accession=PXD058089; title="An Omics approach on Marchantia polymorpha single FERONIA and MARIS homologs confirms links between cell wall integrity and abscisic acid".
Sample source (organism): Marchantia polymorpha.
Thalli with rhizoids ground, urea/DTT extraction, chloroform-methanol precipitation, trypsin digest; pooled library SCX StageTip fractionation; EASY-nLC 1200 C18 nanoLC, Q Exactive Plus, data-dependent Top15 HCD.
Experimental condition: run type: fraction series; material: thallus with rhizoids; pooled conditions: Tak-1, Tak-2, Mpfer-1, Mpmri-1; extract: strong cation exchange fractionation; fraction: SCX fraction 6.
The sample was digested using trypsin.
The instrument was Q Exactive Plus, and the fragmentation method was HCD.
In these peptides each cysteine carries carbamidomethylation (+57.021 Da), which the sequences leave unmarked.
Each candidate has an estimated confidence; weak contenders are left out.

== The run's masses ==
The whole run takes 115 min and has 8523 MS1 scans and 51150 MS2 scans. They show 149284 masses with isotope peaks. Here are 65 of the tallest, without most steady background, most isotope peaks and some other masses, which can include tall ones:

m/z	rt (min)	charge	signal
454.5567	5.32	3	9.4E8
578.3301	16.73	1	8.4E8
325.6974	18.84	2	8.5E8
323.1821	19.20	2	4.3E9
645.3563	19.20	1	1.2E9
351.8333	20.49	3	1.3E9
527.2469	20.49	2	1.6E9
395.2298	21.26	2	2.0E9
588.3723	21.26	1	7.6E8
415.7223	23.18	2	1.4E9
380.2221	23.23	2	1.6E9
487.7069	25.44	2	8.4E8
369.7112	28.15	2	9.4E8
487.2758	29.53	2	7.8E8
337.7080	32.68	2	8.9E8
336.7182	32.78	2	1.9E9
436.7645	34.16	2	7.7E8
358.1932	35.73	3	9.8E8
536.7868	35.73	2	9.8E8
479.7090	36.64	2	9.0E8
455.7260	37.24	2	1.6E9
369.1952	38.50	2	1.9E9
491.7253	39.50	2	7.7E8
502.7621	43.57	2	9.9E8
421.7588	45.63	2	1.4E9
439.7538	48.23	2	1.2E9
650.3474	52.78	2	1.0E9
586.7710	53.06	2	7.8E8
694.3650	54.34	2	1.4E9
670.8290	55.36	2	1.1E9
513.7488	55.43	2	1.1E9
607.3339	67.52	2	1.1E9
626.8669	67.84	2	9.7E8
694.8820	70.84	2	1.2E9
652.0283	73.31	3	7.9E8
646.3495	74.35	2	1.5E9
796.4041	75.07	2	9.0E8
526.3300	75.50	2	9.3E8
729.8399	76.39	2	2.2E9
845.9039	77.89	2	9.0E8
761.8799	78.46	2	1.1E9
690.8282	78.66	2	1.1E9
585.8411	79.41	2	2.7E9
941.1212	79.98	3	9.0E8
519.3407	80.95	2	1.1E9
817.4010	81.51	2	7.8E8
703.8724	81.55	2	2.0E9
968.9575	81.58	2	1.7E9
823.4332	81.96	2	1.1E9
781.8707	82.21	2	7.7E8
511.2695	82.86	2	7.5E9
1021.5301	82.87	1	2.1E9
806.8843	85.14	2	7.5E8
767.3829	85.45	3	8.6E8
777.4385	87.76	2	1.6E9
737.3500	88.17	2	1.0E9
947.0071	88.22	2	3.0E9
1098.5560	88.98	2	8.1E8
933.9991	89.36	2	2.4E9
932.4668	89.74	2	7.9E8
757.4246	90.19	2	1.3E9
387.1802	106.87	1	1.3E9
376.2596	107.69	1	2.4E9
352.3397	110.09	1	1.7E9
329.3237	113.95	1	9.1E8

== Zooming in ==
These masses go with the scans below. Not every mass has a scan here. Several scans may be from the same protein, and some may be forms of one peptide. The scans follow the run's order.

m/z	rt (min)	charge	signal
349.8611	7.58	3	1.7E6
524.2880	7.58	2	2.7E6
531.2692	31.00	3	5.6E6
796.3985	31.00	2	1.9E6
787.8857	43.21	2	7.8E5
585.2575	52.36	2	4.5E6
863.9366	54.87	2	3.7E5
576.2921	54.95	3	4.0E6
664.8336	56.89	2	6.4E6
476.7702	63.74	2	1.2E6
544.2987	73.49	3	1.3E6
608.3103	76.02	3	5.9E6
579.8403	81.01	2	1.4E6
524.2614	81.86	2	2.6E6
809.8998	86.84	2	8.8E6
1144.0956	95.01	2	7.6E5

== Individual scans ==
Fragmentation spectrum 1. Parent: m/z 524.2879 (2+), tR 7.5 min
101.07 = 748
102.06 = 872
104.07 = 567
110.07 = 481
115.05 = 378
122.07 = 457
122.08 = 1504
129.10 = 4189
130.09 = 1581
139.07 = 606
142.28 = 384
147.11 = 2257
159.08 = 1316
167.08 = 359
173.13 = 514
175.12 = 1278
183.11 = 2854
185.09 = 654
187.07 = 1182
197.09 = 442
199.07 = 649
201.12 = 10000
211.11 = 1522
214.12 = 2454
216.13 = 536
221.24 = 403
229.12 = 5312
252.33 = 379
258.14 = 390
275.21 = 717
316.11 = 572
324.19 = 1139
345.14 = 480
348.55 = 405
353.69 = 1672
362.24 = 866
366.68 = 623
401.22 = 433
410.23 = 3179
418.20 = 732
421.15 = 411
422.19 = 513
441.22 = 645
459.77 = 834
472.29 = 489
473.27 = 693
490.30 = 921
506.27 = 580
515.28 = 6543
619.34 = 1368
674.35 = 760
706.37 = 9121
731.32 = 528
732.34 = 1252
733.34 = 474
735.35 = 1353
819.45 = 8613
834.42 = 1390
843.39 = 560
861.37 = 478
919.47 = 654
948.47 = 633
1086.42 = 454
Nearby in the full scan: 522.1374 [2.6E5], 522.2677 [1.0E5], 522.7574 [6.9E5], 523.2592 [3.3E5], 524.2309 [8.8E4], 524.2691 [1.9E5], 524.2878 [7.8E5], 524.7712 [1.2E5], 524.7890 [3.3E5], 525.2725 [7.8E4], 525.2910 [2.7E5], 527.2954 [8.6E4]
Putative peptide: EVISEQSKK [almost certain]
Source protein: Uncharacterized protein (AXG93_773s1860, A0A176WCI0)
Explained peaks:
ion	m/z
y(1)	147.11
y(2)	275.21
y(3)	362.24
y(4)	490.30
y(5)	619.34
y(6)	706.37
y(6)^2	353.69
y(7)	819.45
y(7)^2	410.23
y(8)^2	459.77
b(2)	229.12
y(1)-H2O	129.10
y(1)-NH3	130.09
y(4)-H2O	472.29
y(4)-NH3	473.27
y(7)-H2O^2	401.22
b(2)-H2O	211.11
b(3)-H2O	324.19
a(1)	102.06
a(2)	201.12
precursor-H2O^2	515.28
internal SK	216.13
internal SEQ	345.14
immonium Q	101.07

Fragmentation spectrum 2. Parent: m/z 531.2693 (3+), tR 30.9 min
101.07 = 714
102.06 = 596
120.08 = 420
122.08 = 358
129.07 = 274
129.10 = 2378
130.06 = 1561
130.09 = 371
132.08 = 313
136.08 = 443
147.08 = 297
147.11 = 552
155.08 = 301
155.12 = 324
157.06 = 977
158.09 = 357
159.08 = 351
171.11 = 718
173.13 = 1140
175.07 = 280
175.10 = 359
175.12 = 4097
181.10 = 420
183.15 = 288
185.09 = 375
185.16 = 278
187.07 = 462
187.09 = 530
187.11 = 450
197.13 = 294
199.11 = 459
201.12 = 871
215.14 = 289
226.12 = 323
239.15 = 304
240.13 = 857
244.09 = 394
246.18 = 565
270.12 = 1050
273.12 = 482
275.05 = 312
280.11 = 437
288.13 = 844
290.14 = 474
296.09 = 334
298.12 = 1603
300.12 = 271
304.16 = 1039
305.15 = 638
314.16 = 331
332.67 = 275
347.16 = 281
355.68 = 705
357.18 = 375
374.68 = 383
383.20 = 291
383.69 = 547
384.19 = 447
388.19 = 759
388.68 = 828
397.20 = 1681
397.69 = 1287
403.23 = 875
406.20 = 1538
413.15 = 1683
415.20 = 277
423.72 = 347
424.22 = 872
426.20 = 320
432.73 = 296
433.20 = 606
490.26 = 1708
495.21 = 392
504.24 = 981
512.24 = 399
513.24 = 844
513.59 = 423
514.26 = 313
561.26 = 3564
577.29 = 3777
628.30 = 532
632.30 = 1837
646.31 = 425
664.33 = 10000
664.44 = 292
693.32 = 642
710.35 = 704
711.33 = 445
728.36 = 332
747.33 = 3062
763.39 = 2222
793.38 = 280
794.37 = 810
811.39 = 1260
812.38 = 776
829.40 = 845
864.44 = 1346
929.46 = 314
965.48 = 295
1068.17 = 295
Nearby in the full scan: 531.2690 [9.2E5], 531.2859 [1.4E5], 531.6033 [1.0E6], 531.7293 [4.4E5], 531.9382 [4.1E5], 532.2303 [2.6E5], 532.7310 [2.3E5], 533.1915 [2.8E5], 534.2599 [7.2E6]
Putative peptide: QKGESPTTVSSSIDR [almost certain]
Source protein: Uncharacterized protein (AXG93_773s1860, A0A176WCI0)
Explained peaks:
ion	m/z
y(1)	175.12
y(2)	290.14
y(3)	403.23
y(4)	490.26
y(5)	577.29
y(6)	664.33
y(6)^2	332.67
y(7)	763.39
y(8)	864.44
y(9)	965.48
b(6)^2	314.16
b(7)	728.36
b(8)	829.40
b(8)^2	415.20
y(1)-NH3	158.09
y(2)-NH3	273.12
y(6)-H2O	646.31
y(8)-H2O^2	423.72
b(2)-H2O	239.15
b(2)-NH3	240.13
b(2)-H2O^2	120.08
b(4)-NH3	426.20
b(5)-H2O	512.24
b(5)-NH3	513.24
b(6)-H2O^2	305.15
b(7)-H2O	710.35
b(7)-NH3	711.33
b(7)-H2O^2	355.68
b(8)-H2O	811.39
b(8)-NH3	812.38
b(8)-H2O^2	406.20
a(1)	101.07
internal SS-CO	147.08
internal SS-H2O	157.06
internal GE-CO	159.08
internal PT-CO	171.11
internal TV-CO	173.13
internal SS	175.07
internal PT-H2O	181.10
internal SP	185.09
internal GE	187.07
internal VS	187.11
internal PT	199.11
internal TV	201.12
immonium E	102.06

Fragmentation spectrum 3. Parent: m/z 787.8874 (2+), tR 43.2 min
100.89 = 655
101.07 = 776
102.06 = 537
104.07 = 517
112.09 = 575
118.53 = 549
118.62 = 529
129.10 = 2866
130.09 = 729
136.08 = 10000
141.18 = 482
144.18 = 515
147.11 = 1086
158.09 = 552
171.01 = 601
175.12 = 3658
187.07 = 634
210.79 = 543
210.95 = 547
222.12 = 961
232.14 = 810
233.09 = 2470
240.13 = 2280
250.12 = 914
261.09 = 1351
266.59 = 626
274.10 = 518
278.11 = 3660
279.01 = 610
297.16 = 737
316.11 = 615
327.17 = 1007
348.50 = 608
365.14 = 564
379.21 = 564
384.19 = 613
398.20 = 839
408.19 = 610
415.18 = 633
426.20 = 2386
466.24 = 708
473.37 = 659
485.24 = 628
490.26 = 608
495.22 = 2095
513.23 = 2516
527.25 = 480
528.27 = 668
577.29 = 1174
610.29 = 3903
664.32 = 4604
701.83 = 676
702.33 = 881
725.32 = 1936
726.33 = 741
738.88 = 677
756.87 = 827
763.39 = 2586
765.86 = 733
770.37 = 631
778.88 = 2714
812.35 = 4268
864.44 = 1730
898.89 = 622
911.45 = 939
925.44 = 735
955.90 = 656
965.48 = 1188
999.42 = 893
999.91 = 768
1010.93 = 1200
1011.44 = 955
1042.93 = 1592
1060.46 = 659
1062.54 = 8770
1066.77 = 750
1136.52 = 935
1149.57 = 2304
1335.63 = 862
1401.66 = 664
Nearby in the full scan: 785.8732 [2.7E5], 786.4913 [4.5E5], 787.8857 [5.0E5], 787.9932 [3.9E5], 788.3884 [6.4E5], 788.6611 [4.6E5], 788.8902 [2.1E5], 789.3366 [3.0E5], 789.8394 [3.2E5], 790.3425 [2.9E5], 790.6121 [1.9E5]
Compared with scan 2, the neutral mass is about 17.03 Da lighter. Shared peaks include scan 2's y(1), y(4), y(5), y(6), y(7), y(8) and y(9).
Putative peptide: [-17.0265]-QKGESPTTVSSSIDR [almost certain]
Source protein: Uncharacterized protein (AXG93_773s1860, A0A176WCI0)
Explained peaks:
ion	m/z
y(1)	175.12
y(4)	490.26
y(5)	577.29
y(6)	664.32
y(7)	763.39
y(8)	864.44
y(9)	965.48
y(10)	1062.54
y(11)	1149.57
y(13)	1335.63
b(2)	240.13
b(3)	297.16
b(4)	426.20
b(5)	513.23
b(9)	911.45
y(1)-NH3	158.09
b(2)-H2O	222.12
b(4)-H2O	408.19
b(5)-H2O	495.22
a(4)	398.20
precursor-H2O^2	778.88
internal GE	187.07
internal GES	274.10
internal ESPT	415.18
immonium Q	101.07
immonium E	102.06
immonium R-NH3	112.09

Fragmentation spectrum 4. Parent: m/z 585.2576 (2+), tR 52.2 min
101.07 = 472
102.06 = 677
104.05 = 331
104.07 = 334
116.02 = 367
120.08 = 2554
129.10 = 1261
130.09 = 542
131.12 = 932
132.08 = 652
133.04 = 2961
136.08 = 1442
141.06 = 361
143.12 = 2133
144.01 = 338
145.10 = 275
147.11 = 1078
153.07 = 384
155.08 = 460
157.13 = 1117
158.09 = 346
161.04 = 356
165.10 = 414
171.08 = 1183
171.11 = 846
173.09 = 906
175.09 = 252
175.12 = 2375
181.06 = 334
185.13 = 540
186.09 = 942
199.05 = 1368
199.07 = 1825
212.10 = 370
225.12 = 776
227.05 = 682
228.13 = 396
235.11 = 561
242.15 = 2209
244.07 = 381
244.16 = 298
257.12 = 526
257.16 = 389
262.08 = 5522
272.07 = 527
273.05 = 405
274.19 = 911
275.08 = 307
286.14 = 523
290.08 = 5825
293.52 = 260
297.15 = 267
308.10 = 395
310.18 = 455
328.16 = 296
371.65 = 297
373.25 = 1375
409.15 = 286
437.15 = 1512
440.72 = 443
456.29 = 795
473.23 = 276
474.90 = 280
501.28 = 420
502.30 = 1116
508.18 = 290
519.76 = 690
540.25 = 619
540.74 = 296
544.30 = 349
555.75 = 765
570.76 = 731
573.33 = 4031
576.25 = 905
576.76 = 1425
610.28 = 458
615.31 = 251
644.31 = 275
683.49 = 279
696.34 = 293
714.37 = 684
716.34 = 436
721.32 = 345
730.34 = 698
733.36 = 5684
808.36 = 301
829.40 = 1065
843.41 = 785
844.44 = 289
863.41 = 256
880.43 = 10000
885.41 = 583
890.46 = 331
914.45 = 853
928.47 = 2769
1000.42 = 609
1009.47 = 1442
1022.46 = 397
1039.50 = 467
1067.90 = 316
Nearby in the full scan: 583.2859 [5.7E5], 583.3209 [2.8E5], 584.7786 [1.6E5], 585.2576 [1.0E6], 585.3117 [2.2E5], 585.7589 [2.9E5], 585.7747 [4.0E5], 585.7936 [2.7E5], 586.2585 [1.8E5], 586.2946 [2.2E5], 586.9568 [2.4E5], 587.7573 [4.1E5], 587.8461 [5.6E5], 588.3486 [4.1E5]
Putative peptide: CEFCAEVVR [almost certain]
Source protein: Uncharacterized protein (Mp_5g05300, A0AAF6BF65)
Explained peaks:
ion	m/z
y(1)	175.12
y(2)	274.19
y(3)	373.25
y(4)	502.30
y(5)	573.33
y(6)	733.36
y(7)	880.43
y(7)^2	440.72
y(8)	1009.47
b(2)	290.08
b(3)	437.15
y(1)-NH3	158.09
y(2)-NH3	257.16
y(6)-NH3	716.34
y(7)-NH3	863.41
b(2)-H2O	272.07
a(1)	133.04
a(2)	262.08
a(3)	409.15
precursor-H2O^2	576.25
internal FC	308.10
internal EFCA	508.18
immonium E	102.06
immonium F	120.08

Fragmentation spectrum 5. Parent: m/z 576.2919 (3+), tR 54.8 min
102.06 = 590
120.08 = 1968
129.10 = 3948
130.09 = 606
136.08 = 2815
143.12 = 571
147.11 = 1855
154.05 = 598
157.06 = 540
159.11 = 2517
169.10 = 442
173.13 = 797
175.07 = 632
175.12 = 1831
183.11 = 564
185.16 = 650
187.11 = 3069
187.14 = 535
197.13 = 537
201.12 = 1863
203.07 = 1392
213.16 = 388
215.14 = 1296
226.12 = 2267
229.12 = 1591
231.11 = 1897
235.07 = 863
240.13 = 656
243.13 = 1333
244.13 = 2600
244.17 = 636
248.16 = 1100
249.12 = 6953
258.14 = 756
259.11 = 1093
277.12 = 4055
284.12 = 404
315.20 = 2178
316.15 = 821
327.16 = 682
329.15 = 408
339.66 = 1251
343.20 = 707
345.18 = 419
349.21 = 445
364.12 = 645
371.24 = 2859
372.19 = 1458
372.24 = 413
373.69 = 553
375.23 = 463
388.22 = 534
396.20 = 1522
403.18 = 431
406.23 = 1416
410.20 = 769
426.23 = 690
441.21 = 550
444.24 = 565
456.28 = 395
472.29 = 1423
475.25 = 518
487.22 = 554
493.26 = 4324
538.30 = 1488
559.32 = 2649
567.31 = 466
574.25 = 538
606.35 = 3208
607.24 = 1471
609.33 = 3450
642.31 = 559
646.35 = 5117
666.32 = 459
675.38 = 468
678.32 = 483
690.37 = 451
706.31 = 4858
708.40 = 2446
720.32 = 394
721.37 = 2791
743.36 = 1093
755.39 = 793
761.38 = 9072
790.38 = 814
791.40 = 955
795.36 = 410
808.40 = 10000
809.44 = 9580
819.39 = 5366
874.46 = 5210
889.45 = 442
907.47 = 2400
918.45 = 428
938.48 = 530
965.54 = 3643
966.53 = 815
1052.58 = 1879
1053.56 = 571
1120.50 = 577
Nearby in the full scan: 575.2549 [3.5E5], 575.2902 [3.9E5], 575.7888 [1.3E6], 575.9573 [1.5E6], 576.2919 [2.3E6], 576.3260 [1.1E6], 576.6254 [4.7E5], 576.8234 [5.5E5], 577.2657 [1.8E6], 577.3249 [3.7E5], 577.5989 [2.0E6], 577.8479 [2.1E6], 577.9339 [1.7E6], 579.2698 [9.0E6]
Putative peptide: SM[+15.9949]EKDVLVSDISGTTK via the M+1 peak [almost certain]
Source protein: Uncharacterized protein (AXG93_773s1860, A0A176WCI0)
Explained peaks:
ion	m/z
y(1)	147.11
y(2)	248.16
y(3)	349.21
y(4)	406.23
y(5)	493.26
y(6)	606.35
y(7)	721.37
y(8)	808.40
y(9)	907.47
b(2)	235.07
b(3)	364.12
b(5)	607.24
b(6)	706.31
b(7)	819.39
b(7)^2	410.20
b(8)	918.45
b(15)^2	790.38
y(1)-H2O	129.10
y(1)-NH3	130.09
y(4)-H2O	388.22
y(5)-H2O	475.25
y(9)-H2O	889.45
b(6)-CH4SO	642.31
b(7)-CH4SO	755.39
internal ISG-H2O	240.13
internal ISG	258.14
internal SDI	316.15
internal KDV	343.20
internal SDIS	403.18
internal KDVL	456.28
immonium E	102.06

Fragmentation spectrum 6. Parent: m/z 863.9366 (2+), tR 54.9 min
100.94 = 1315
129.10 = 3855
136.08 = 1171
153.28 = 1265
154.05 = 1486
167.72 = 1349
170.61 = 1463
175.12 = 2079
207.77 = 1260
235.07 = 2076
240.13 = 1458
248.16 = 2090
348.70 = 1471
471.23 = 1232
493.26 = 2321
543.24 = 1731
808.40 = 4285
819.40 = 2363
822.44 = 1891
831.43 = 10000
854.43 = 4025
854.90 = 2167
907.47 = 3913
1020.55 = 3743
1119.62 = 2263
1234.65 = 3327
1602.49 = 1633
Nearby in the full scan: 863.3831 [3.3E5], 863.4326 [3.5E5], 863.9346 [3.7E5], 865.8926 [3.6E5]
Putative peptide: SM[+15.9949]EKDVLVSDISGTTK via the M+1 peak [almost certain]
Source protein: Uncharacterized protein (AXG93_773s1860, A0A176WCI0)
Explained peaks:
ion	m/z
y(2)	248.16
y(5)	493.26
y(8)	808.40
y(9)	907.47
y(10)	1020.55
y(11)	1119.62
y(12)	1234.65
b(2)	235.07
b(7)	819.40
y(1)-H2O	129.10
b(5)-CH4SO	543.24
precursor-CH4SO^2	831.43
precursor-H2O^2	854.43

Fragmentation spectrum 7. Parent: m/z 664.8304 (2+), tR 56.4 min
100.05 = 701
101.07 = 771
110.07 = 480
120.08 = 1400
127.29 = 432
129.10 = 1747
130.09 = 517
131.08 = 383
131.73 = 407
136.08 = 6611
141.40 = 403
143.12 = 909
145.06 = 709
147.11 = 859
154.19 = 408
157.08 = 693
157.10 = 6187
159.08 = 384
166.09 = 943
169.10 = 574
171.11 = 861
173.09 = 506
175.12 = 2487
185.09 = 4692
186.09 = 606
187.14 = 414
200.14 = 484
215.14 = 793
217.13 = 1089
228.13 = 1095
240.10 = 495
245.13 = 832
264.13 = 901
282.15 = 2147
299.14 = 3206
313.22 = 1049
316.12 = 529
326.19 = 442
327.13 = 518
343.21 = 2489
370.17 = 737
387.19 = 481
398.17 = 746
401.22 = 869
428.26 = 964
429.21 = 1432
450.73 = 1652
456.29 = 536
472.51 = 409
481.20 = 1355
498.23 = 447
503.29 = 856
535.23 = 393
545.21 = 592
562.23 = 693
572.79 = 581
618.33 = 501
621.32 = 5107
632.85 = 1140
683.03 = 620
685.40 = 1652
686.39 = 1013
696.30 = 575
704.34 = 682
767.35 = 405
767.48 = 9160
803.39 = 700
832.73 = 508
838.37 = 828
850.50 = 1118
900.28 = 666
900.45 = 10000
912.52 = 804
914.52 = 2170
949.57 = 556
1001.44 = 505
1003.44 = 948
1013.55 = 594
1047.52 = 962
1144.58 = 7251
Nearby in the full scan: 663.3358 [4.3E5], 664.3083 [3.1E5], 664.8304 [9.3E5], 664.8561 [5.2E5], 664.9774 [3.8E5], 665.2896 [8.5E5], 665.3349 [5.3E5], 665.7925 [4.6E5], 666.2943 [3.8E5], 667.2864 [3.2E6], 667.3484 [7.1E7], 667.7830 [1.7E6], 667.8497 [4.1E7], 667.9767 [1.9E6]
Putative peptide: SPPFPGQDSLQR [almost certain]
Source protein: Purple acid phosphatase (AXG93_291s1130, A0A176VHJ1)
Explained peaks:
ion	m/z
y(1)	175.12
y(4)	503.29
y(5)	618.33
y(7)	803.39
y(8)	900.45
y(8)^2	450.73
y(9)	1047.52
y(10)	1144.58
y(10)^2	572.79
y(11)^2	621.32
b(2)	185.09
b(3)	282.15
b(4)	429.21
b(3)-H2O	264.13
a(2)	157.10
a(4)	401.22
internal GQ	186.09
internal PF-CO	217.13
internal PF	245.13
internal PGQD	398.17
immonium Q	101.07
immonium F	120.08

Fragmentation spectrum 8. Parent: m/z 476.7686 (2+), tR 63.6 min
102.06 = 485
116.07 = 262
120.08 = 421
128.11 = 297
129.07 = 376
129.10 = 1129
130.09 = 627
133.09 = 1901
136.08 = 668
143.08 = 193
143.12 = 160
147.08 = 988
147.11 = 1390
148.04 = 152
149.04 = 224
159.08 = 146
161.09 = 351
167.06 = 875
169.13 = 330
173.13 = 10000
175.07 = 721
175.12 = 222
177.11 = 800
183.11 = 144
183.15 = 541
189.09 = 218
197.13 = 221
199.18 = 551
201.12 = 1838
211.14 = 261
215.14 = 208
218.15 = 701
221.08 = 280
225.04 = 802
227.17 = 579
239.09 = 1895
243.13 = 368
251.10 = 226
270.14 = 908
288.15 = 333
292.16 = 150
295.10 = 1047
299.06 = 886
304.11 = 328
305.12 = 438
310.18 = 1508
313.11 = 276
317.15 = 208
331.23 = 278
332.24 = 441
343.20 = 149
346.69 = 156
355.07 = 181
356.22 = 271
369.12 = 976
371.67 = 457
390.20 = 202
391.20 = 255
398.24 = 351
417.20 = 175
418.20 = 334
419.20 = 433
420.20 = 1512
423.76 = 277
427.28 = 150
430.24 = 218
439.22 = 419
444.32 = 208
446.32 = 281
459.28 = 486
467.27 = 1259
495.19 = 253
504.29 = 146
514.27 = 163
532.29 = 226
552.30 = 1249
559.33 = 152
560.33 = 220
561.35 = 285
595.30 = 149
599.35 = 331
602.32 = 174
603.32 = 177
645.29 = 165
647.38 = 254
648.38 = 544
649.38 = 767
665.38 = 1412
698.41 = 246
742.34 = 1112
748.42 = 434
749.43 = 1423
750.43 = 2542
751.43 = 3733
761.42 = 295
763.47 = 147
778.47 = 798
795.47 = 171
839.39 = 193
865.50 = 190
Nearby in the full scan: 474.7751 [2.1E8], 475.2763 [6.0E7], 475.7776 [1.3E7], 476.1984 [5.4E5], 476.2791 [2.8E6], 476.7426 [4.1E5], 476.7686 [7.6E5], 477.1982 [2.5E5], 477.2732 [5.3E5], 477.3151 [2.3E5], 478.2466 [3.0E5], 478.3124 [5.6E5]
Putative peptide: SSLLLEYK [highly likely]
Source protein: Purple acid phosphatase (AXG93_291s1130, A0A176VHJ1)
Explained peaks:
ion	m/z
y(1)	147.11
y(2)	310.18
y(3)	439.22
y(4)	552.30
y(5)	665.38
y(6)	778.47
y(7)	865.50
b(2)	175.07
b(3)	288.15
y(1)-H2O	129.10
y(1)-NH3	130.09
y(2)-H2O	292.16
y(5)-H2O	647.38
b(3)-H2O	270.14
a(2)	147.08
immonium E	102.06
immonium Y	136.08

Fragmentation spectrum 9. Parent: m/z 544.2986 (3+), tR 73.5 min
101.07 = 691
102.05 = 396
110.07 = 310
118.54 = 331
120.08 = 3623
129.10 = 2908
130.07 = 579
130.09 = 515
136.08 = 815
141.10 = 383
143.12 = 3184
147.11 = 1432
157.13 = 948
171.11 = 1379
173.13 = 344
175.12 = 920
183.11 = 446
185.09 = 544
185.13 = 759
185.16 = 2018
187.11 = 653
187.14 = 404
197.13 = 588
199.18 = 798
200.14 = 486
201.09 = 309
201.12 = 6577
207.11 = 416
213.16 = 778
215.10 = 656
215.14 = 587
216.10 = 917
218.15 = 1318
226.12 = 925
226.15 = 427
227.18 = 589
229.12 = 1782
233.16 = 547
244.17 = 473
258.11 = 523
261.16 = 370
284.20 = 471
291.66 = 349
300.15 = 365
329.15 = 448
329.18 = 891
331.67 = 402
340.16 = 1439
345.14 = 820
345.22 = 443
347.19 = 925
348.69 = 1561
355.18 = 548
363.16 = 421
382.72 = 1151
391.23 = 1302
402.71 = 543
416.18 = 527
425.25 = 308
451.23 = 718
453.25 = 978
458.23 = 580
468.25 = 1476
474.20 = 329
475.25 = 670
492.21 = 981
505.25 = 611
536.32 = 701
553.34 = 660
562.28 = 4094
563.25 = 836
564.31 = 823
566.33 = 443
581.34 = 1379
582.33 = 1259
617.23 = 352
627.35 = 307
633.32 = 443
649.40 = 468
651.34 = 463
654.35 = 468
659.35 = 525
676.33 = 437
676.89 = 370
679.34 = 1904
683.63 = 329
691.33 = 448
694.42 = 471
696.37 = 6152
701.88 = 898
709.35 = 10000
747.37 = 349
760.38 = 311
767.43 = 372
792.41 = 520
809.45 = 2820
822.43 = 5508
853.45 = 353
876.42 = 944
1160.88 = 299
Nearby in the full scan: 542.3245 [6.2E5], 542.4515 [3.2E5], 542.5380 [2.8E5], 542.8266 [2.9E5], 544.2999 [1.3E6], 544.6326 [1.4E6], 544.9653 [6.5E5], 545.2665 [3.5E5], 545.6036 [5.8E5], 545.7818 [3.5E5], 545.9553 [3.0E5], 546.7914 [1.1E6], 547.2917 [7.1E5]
Putative peptide: DIKPQNIIFSQEAK [almost certain]
Source protein: non-specific serine/threonine protein kinase (AXG93_3873s1330, A0A176VKU9)
Explained peaks:
ion	m/z
y(1)	147.11
y(2)	218.15
y(3)	347.19
y(4)	475.25
y(5)	562.28
y(6)	709.35
y(6)^2	355.18
y(7)	822.43
y(12)^2	701.88
b(2)	229.12
b(5)^2	291.66
b(6)	696.37
b(6)^2	348.69
b(7)	809.45
y(1)-H2O	129.10
y(1)-NH3	130.09
y(2)-H2O	200.14
y(3)-H2O	329.18
y(6)-H2O	691.33
b(6)-NH3	679.34
a(2)	201.12
internal II-CO	199.18
internal EA	201.09
internal SQ	216.10
internal PQ	226.12
internal KP	226.15
internal II	227.18
internal IF-CO	233.16
internal QE	258.11
internal IF	261.16
internal QEA	329.15
internal PQN	340.16
internal SQE	345.14
internal FSQ	363.16
internal SQEA	416.18
internal PQNI	453.25
internal KPQN	468.25
internal FSQE	492.21
internal PQNII	566.33
immonium Q	101.07
immonium E	102.05
immonium F	120.08

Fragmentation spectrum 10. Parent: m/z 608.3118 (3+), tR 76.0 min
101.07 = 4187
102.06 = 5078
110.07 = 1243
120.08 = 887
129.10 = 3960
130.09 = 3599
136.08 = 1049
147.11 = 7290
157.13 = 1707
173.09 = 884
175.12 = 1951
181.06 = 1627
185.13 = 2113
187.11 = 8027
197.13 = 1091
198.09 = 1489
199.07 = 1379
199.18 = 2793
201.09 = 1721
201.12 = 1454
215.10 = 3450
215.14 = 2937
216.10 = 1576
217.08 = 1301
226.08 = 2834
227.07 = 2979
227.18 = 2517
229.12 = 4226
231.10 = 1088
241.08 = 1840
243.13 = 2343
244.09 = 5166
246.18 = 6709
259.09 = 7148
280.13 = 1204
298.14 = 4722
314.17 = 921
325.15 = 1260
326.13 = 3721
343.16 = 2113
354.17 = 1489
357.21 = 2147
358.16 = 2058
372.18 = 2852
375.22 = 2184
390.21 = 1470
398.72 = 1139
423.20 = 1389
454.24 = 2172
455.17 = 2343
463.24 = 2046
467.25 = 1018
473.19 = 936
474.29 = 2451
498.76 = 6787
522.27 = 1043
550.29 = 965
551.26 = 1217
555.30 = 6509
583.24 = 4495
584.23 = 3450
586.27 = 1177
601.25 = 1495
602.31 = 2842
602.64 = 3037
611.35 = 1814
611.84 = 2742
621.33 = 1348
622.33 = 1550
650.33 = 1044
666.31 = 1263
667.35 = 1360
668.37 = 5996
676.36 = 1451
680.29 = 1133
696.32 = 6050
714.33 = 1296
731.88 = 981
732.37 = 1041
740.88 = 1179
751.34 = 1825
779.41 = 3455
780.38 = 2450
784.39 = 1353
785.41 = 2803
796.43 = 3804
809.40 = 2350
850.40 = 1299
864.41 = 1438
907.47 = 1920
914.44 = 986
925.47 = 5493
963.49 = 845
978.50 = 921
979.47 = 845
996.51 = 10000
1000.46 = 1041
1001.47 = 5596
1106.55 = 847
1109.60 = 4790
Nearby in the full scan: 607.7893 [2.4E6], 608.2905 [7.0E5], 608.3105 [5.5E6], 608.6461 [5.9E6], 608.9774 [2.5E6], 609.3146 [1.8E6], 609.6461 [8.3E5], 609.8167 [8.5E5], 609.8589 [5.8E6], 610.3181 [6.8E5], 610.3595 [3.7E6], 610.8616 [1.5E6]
Putative peptide: QDVEEILAEQGHVEVK [almost certain]
Source protein: Uncharacterized protein (Mp_5g05300, A0AAF6BF65)
Explained peaks:
ion	m/z
y(1)	147.11
y(2)	246.18
y(3)	375.22
y(4)	474.29
y(5)	611.35
y(6)	668.37
y(7)	796.43
y(7)^2	398.72
y(8)	925.47
y(8)^2	463.24
y(9)	996.51
y(9)^2	498.76
y(10)	1109.60
y(10)^2	555.30
y(11)^2	611.84
y(12)^2	676.36
y(13)^2	740.88
b(2)	244.09
b(3)	343.16
b(5)	601.25
b(6)	714.33
y(1)-H2O	129.10
y(1)-NH3	130.09
y(3)-H2O	357.21
y(7)-NH3	779.41
y(7)-NH3^2	390.21
y(8)-H2O	907.47
y(9)-H2O	978.50
y(13)-H2O^2	731.88
y(13)-NH3^2	732.37
b(2)-H2O	226.08
b(2)-NH3	227.07
b(3)-H2O	325.15
b(3)-NH3	326.13
b(4)-NH3	455.17
b(5)-H2O	583.24
b(5)-NH3	584.23
b(6)-H2O	696.32
b(7)-H2O	809.40
b(12)-H2O^2	666.31
b(14)-H2O^2	780.38
a(1)	101.07
a(2)	216.10
precursor-H2O^3	602.31
precursor-NH3^3	602.64
internal LA-CO	157.13
internal AE-CO	173.09
internal LA	185.13
internal DV-CO	187.11
internal IL-CO	199.18
internal AE	201.09
internal VE-CO	201.12
internal DV	215.10
internal EI-CO	215.14
internal IL	227.18
internal VE	229.12
internal EE-CO	231.10
internal EE-H2O	241.08
internal EI	243.13
internal EE	259.09
internal LAE	314.17
internal EEI-H2O	354.17
internal VEE	358.16
internal EEI	372.18
internal GHVE	423.20
internal DVEE	473.19
immonium E	102.06
immonium H	110.07

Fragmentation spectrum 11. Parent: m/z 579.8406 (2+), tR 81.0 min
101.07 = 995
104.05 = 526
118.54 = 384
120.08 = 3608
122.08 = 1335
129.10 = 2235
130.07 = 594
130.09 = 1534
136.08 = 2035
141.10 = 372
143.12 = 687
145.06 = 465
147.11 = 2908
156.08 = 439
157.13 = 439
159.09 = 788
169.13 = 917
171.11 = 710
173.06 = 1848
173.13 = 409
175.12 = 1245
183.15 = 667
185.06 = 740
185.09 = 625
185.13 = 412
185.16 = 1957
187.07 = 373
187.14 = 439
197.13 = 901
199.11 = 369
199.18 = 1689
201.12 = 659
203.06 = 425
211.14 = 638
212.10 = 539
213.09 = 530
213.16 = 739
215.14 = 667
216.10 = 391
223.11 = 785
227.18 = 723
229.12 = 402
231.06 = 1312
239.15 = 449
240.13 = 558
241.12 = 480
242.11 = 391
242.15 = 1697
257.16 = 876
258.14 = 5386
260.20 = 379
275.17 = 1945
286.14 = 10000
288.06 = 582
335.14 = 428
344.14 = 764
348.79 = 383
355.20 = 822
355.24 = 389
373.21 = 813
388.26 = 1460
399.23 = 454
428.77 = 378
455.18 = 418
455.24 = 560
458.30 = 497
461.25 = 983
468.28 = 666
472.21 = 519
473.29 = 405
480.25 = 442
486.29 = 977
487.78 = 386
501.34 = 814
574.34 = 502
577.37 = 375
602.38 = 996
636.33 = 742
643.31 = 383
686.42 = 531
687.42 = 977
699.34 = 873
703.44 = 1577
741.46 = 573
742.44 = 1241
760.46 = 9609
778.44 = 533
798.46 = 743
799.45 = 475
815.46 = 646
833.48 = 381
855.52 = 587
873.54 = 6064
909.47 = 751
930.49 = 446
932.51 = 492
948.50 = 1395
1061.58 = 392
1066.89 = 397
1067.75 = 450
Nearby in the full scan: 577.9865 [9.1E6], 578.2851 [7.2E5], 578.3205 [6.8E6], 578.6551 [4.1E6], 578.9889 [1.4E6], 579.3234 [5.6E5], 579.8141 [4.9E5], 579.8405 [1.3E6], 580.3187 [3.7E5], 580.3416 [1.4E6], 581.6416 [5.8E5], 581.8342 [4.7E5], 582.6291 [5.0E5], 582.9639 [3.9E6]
Putative peptide: DGLLGTTLLQK [almost certain]
Source protein: non-specific serine/threonine protein kinase (AXG93_3873s1330, A0A176VKU9)
Explained peaks:
ion	m/z
y(1)	147.11
y(2)	275.17
y(3)	388.26
y(4)	501.34
y(5)	602.38
y(6)	703.44
y(7)	760.46
y(8)	873.54
b(2)	173.06
b(3)	286.14
y(1)-H2O	129.10
y(1)-NH3	130.09
y(2)-H2O	257.16
y(7)-H2O	742.44
y(8)-NH3^2	428.77
a(2)	145.06
a(3)	258.14
internal GL-CO	143.12
internal GL	171.11
internal TL-CO	187.14
internal TL-H2O	197.13
internal LL-CO	199.18
internal TL	215.14
internal LL	227.18
internal LQ	242.15
internal LLQ	355.24
internal LGTT	373.21
immonium Q	101.07

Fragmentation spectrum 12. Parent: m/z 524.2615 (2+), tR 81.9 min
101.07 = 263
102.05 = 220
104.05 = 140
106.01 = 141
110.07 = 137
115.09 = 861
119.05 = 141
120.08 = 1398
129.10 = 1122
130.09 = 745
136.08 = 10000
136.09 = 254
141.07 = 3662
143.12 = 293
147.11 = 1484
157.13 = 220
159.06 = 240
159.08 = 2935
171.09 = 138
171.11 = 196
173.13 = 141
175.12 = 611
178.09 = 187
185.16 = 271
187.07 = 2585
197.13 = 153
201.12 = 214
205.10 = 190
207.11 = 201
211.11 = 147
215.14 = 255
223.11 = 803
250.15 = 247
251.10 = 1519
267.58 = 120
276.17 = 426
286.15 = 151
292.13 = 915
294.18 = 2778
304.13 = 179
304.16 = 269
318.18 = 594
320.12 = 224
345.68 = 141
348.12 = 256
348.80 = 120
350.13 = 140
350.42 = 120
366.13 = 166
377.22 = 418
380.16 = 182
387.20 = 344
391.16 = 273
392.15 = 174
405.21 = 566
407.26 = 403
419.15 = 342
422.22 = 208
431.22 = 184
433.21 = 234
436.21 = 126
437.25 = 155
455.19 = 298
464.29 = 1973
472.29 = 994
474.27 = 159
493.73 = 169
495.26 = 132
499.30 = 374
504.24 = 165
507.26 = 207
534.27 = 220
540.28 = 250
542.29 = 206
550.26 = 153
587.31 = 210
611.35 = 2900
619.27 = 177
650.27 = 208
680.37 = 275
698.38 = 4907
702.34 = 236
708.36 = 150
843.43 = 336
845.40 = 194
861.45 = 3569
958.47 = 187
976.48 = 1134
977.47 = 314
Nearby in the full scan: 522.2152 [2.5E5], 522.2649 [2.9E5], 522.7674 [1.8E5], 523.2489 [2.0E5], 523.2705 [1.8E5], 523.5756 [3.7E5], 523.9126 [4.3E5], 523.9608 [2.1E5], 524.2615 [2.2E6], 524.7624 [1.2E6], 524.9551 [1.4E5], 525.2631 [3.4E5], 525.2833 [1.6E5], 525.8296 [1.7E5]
Putative peptide: ADYSFGLFK [almost certain]
Source protein: Purple acid phosphatase (AXG93_291s1130, A0A176VHJ1)
Explained peaks:
ion	m/z
y(1)	147.11
y(2)	294.18
y(3)	407.26
y(4)	464.29
y(5)	611.35
y(6)	698.38
y(7)	861.45
y(7)^2	431.22
y(8)	976.48
b(2)	187.07
b(3)	350.13
y(1)-H2O	129.10
y(1)-NH3	130.09
y(2)-H2O	276.17
y(6)-H2O	680.37
y(7)-H2O	843.43
y(7)-H2O^2	422.22
y(8)-H2O	958.47
b(4)-H2O	419.15
a(2)	159.08
internal GL-CO	143.12
internal GL	171.11
internal FG	205.10
internal YS-CO	223.11
internal YS	251.10
internal SFG	292.13
internal FGL	318.18
internal DYS-H2O	348.12
internal DYS	366.13
internal SFGL	405.21
internal YSFG	455.19
immonium F	120.08
immonium Y	136.08
Probable second peptide in the scan: ISNVAGIIVDDPSLR [z=3] - y(1) 175.12, b(2) 201.12, y(4) 472.29, b(6) 542.29, y(5) 587.31, y(6) 702.34

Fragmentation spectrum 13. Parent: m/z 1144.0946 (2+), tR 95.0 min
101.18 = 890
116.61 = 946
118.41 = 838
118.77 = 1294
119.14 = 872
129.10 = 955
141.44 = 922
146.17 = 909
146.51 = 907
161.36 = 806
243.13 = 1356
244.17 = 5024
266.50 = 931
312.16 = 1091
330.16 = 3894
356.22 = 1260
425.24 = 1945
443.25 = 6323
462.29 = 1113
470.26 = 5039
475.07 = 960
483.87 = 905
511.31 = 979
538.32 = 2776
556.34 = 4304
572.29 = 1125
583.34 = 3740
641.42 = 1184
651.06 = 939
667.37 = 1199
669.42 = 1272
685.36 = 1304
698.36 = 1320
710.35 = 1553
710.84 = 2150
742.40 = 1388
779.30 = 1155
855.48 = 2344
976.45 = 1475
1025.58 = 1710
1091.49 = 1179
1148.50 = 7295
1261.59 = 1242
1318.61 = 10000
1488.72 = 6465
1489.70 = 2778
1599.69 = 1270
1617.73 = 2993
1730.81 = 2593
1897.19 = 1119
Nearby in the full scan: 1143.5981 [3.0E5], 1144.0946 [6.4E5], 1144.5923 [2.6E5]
Putative peptide: ISELLLEGIGIGDYDDLPEPK via the M+1 peak [almost certain]
Source protein: Uncharacterized protein (Mp_5g05300, A0AAF6BF65)
Explained peaks:
ion	m/z
y(2)	244.17
y(4)	470.26
y(5)	583.34
y(6)	698.36
y(8)	976.45
y(9)	1091.49
y(10)	1148.50
y(11)	1261.59
y(12)	1318.61
y(14)	1488.72
b(3)	330.16
b(4)	443.25
b(5)	556.34
b(6)	669.42
b(8)	855.48
b(10)	1025.58
y(1)-H2O	129.10
b(3)-H2O	312.16
b(4)-H2O	425.24
b(5)-H2O	538.32
a(6)	641.42
internal EL	243.13
internal ELL	356.22

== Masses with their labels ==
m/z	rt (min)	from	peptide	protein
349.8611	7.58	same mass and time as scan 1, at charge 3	EVISEQSKK	Uncharacterized protein (A0A176WCI0)
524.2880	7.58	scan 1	EVISEQSKK	Uncharacterized protein (A0A176WCI0)
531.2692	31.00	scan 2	QKGESPTTVSSSIDR	Uncharacterized protein (A0A176WCI0)
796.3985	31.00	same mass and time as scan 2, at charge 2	QKGESPTTVSSSIDR	Uncharacterized protein (A0A176WCI0)
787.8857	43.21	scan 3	[-17.0265]-QKGESPTTVSSSIDR	Uncharacterized protein (A0A176WCI0)
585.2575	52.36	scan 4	CEFCAEVVR	Uncharacterized protein (A0AAF6BF65)
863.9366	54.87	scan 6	SM[+15.9949]EKDVLVSDISGTTK via the M+1 peak	Uncharacterized protein (A0A176WCI0)
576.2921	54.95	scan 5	SM[+15.9949]EKDVLVSDISGTTK via the M+1 peak	Uncharacterized protein (A0A176WCI0)
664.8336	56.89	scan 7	SPPFPGQDSLQR	Purple acid phosphatase (A0A176VHJ1)
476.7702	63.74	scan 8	SSLLLEYK	Purple acid phosphatase (A0A176VHJ1)
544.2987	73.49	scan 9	DIKPQNIIFSQEAK	non-specific serine/threonine protein kinase (A0A176VKU9)
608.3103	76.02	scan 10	QDVEEILAEQGHVEVK	Uncharacterized protein (A0AAF6BF65)
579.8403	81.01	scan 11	DGLLGTTLLQK	non-specific serine/threonine protein kinase (A0A176VKU9)
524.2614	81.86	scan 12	ADYSFGLFK	Purple acid phosphatase (A0A176VHJ1)
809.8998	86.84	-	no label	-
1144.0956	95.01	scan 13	ISELLLEGIGIGDYDDLPEPK via the M+1 peak	Uncharacterized protein (A0AAF6BF65)

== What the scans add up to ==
- Scans 1, 2, 3, 5 and 6: 3 peptides of Uncharacterized protein (AXG93_773s1860, A0A176WCI0). These scans cover residues 22-37, 290-304 and 364-372 of its 400 residues.
- Scans 4, 10 and 13: 3 peptides of Uncharacterized protein (Mp_5g05300, A0AAF6BF65). These scans cover residues 307-327 and 350-374 of its 389 residues.
- Scans 7, 8 and 12: 3 peptides of Purple acid phosphatase (AXG93_291s1130, A0A176VHJ1). These scans cover residues 189-197, 329-340 and 621-628 of its 665 residues.
- Scans 9 and 11: 2 peptides of non-specific serine/threonine protein kinase (AXG93_3873s1330, A0A176VKU9). These scans cover residues 305-318 and 481-491 of its 586 residues.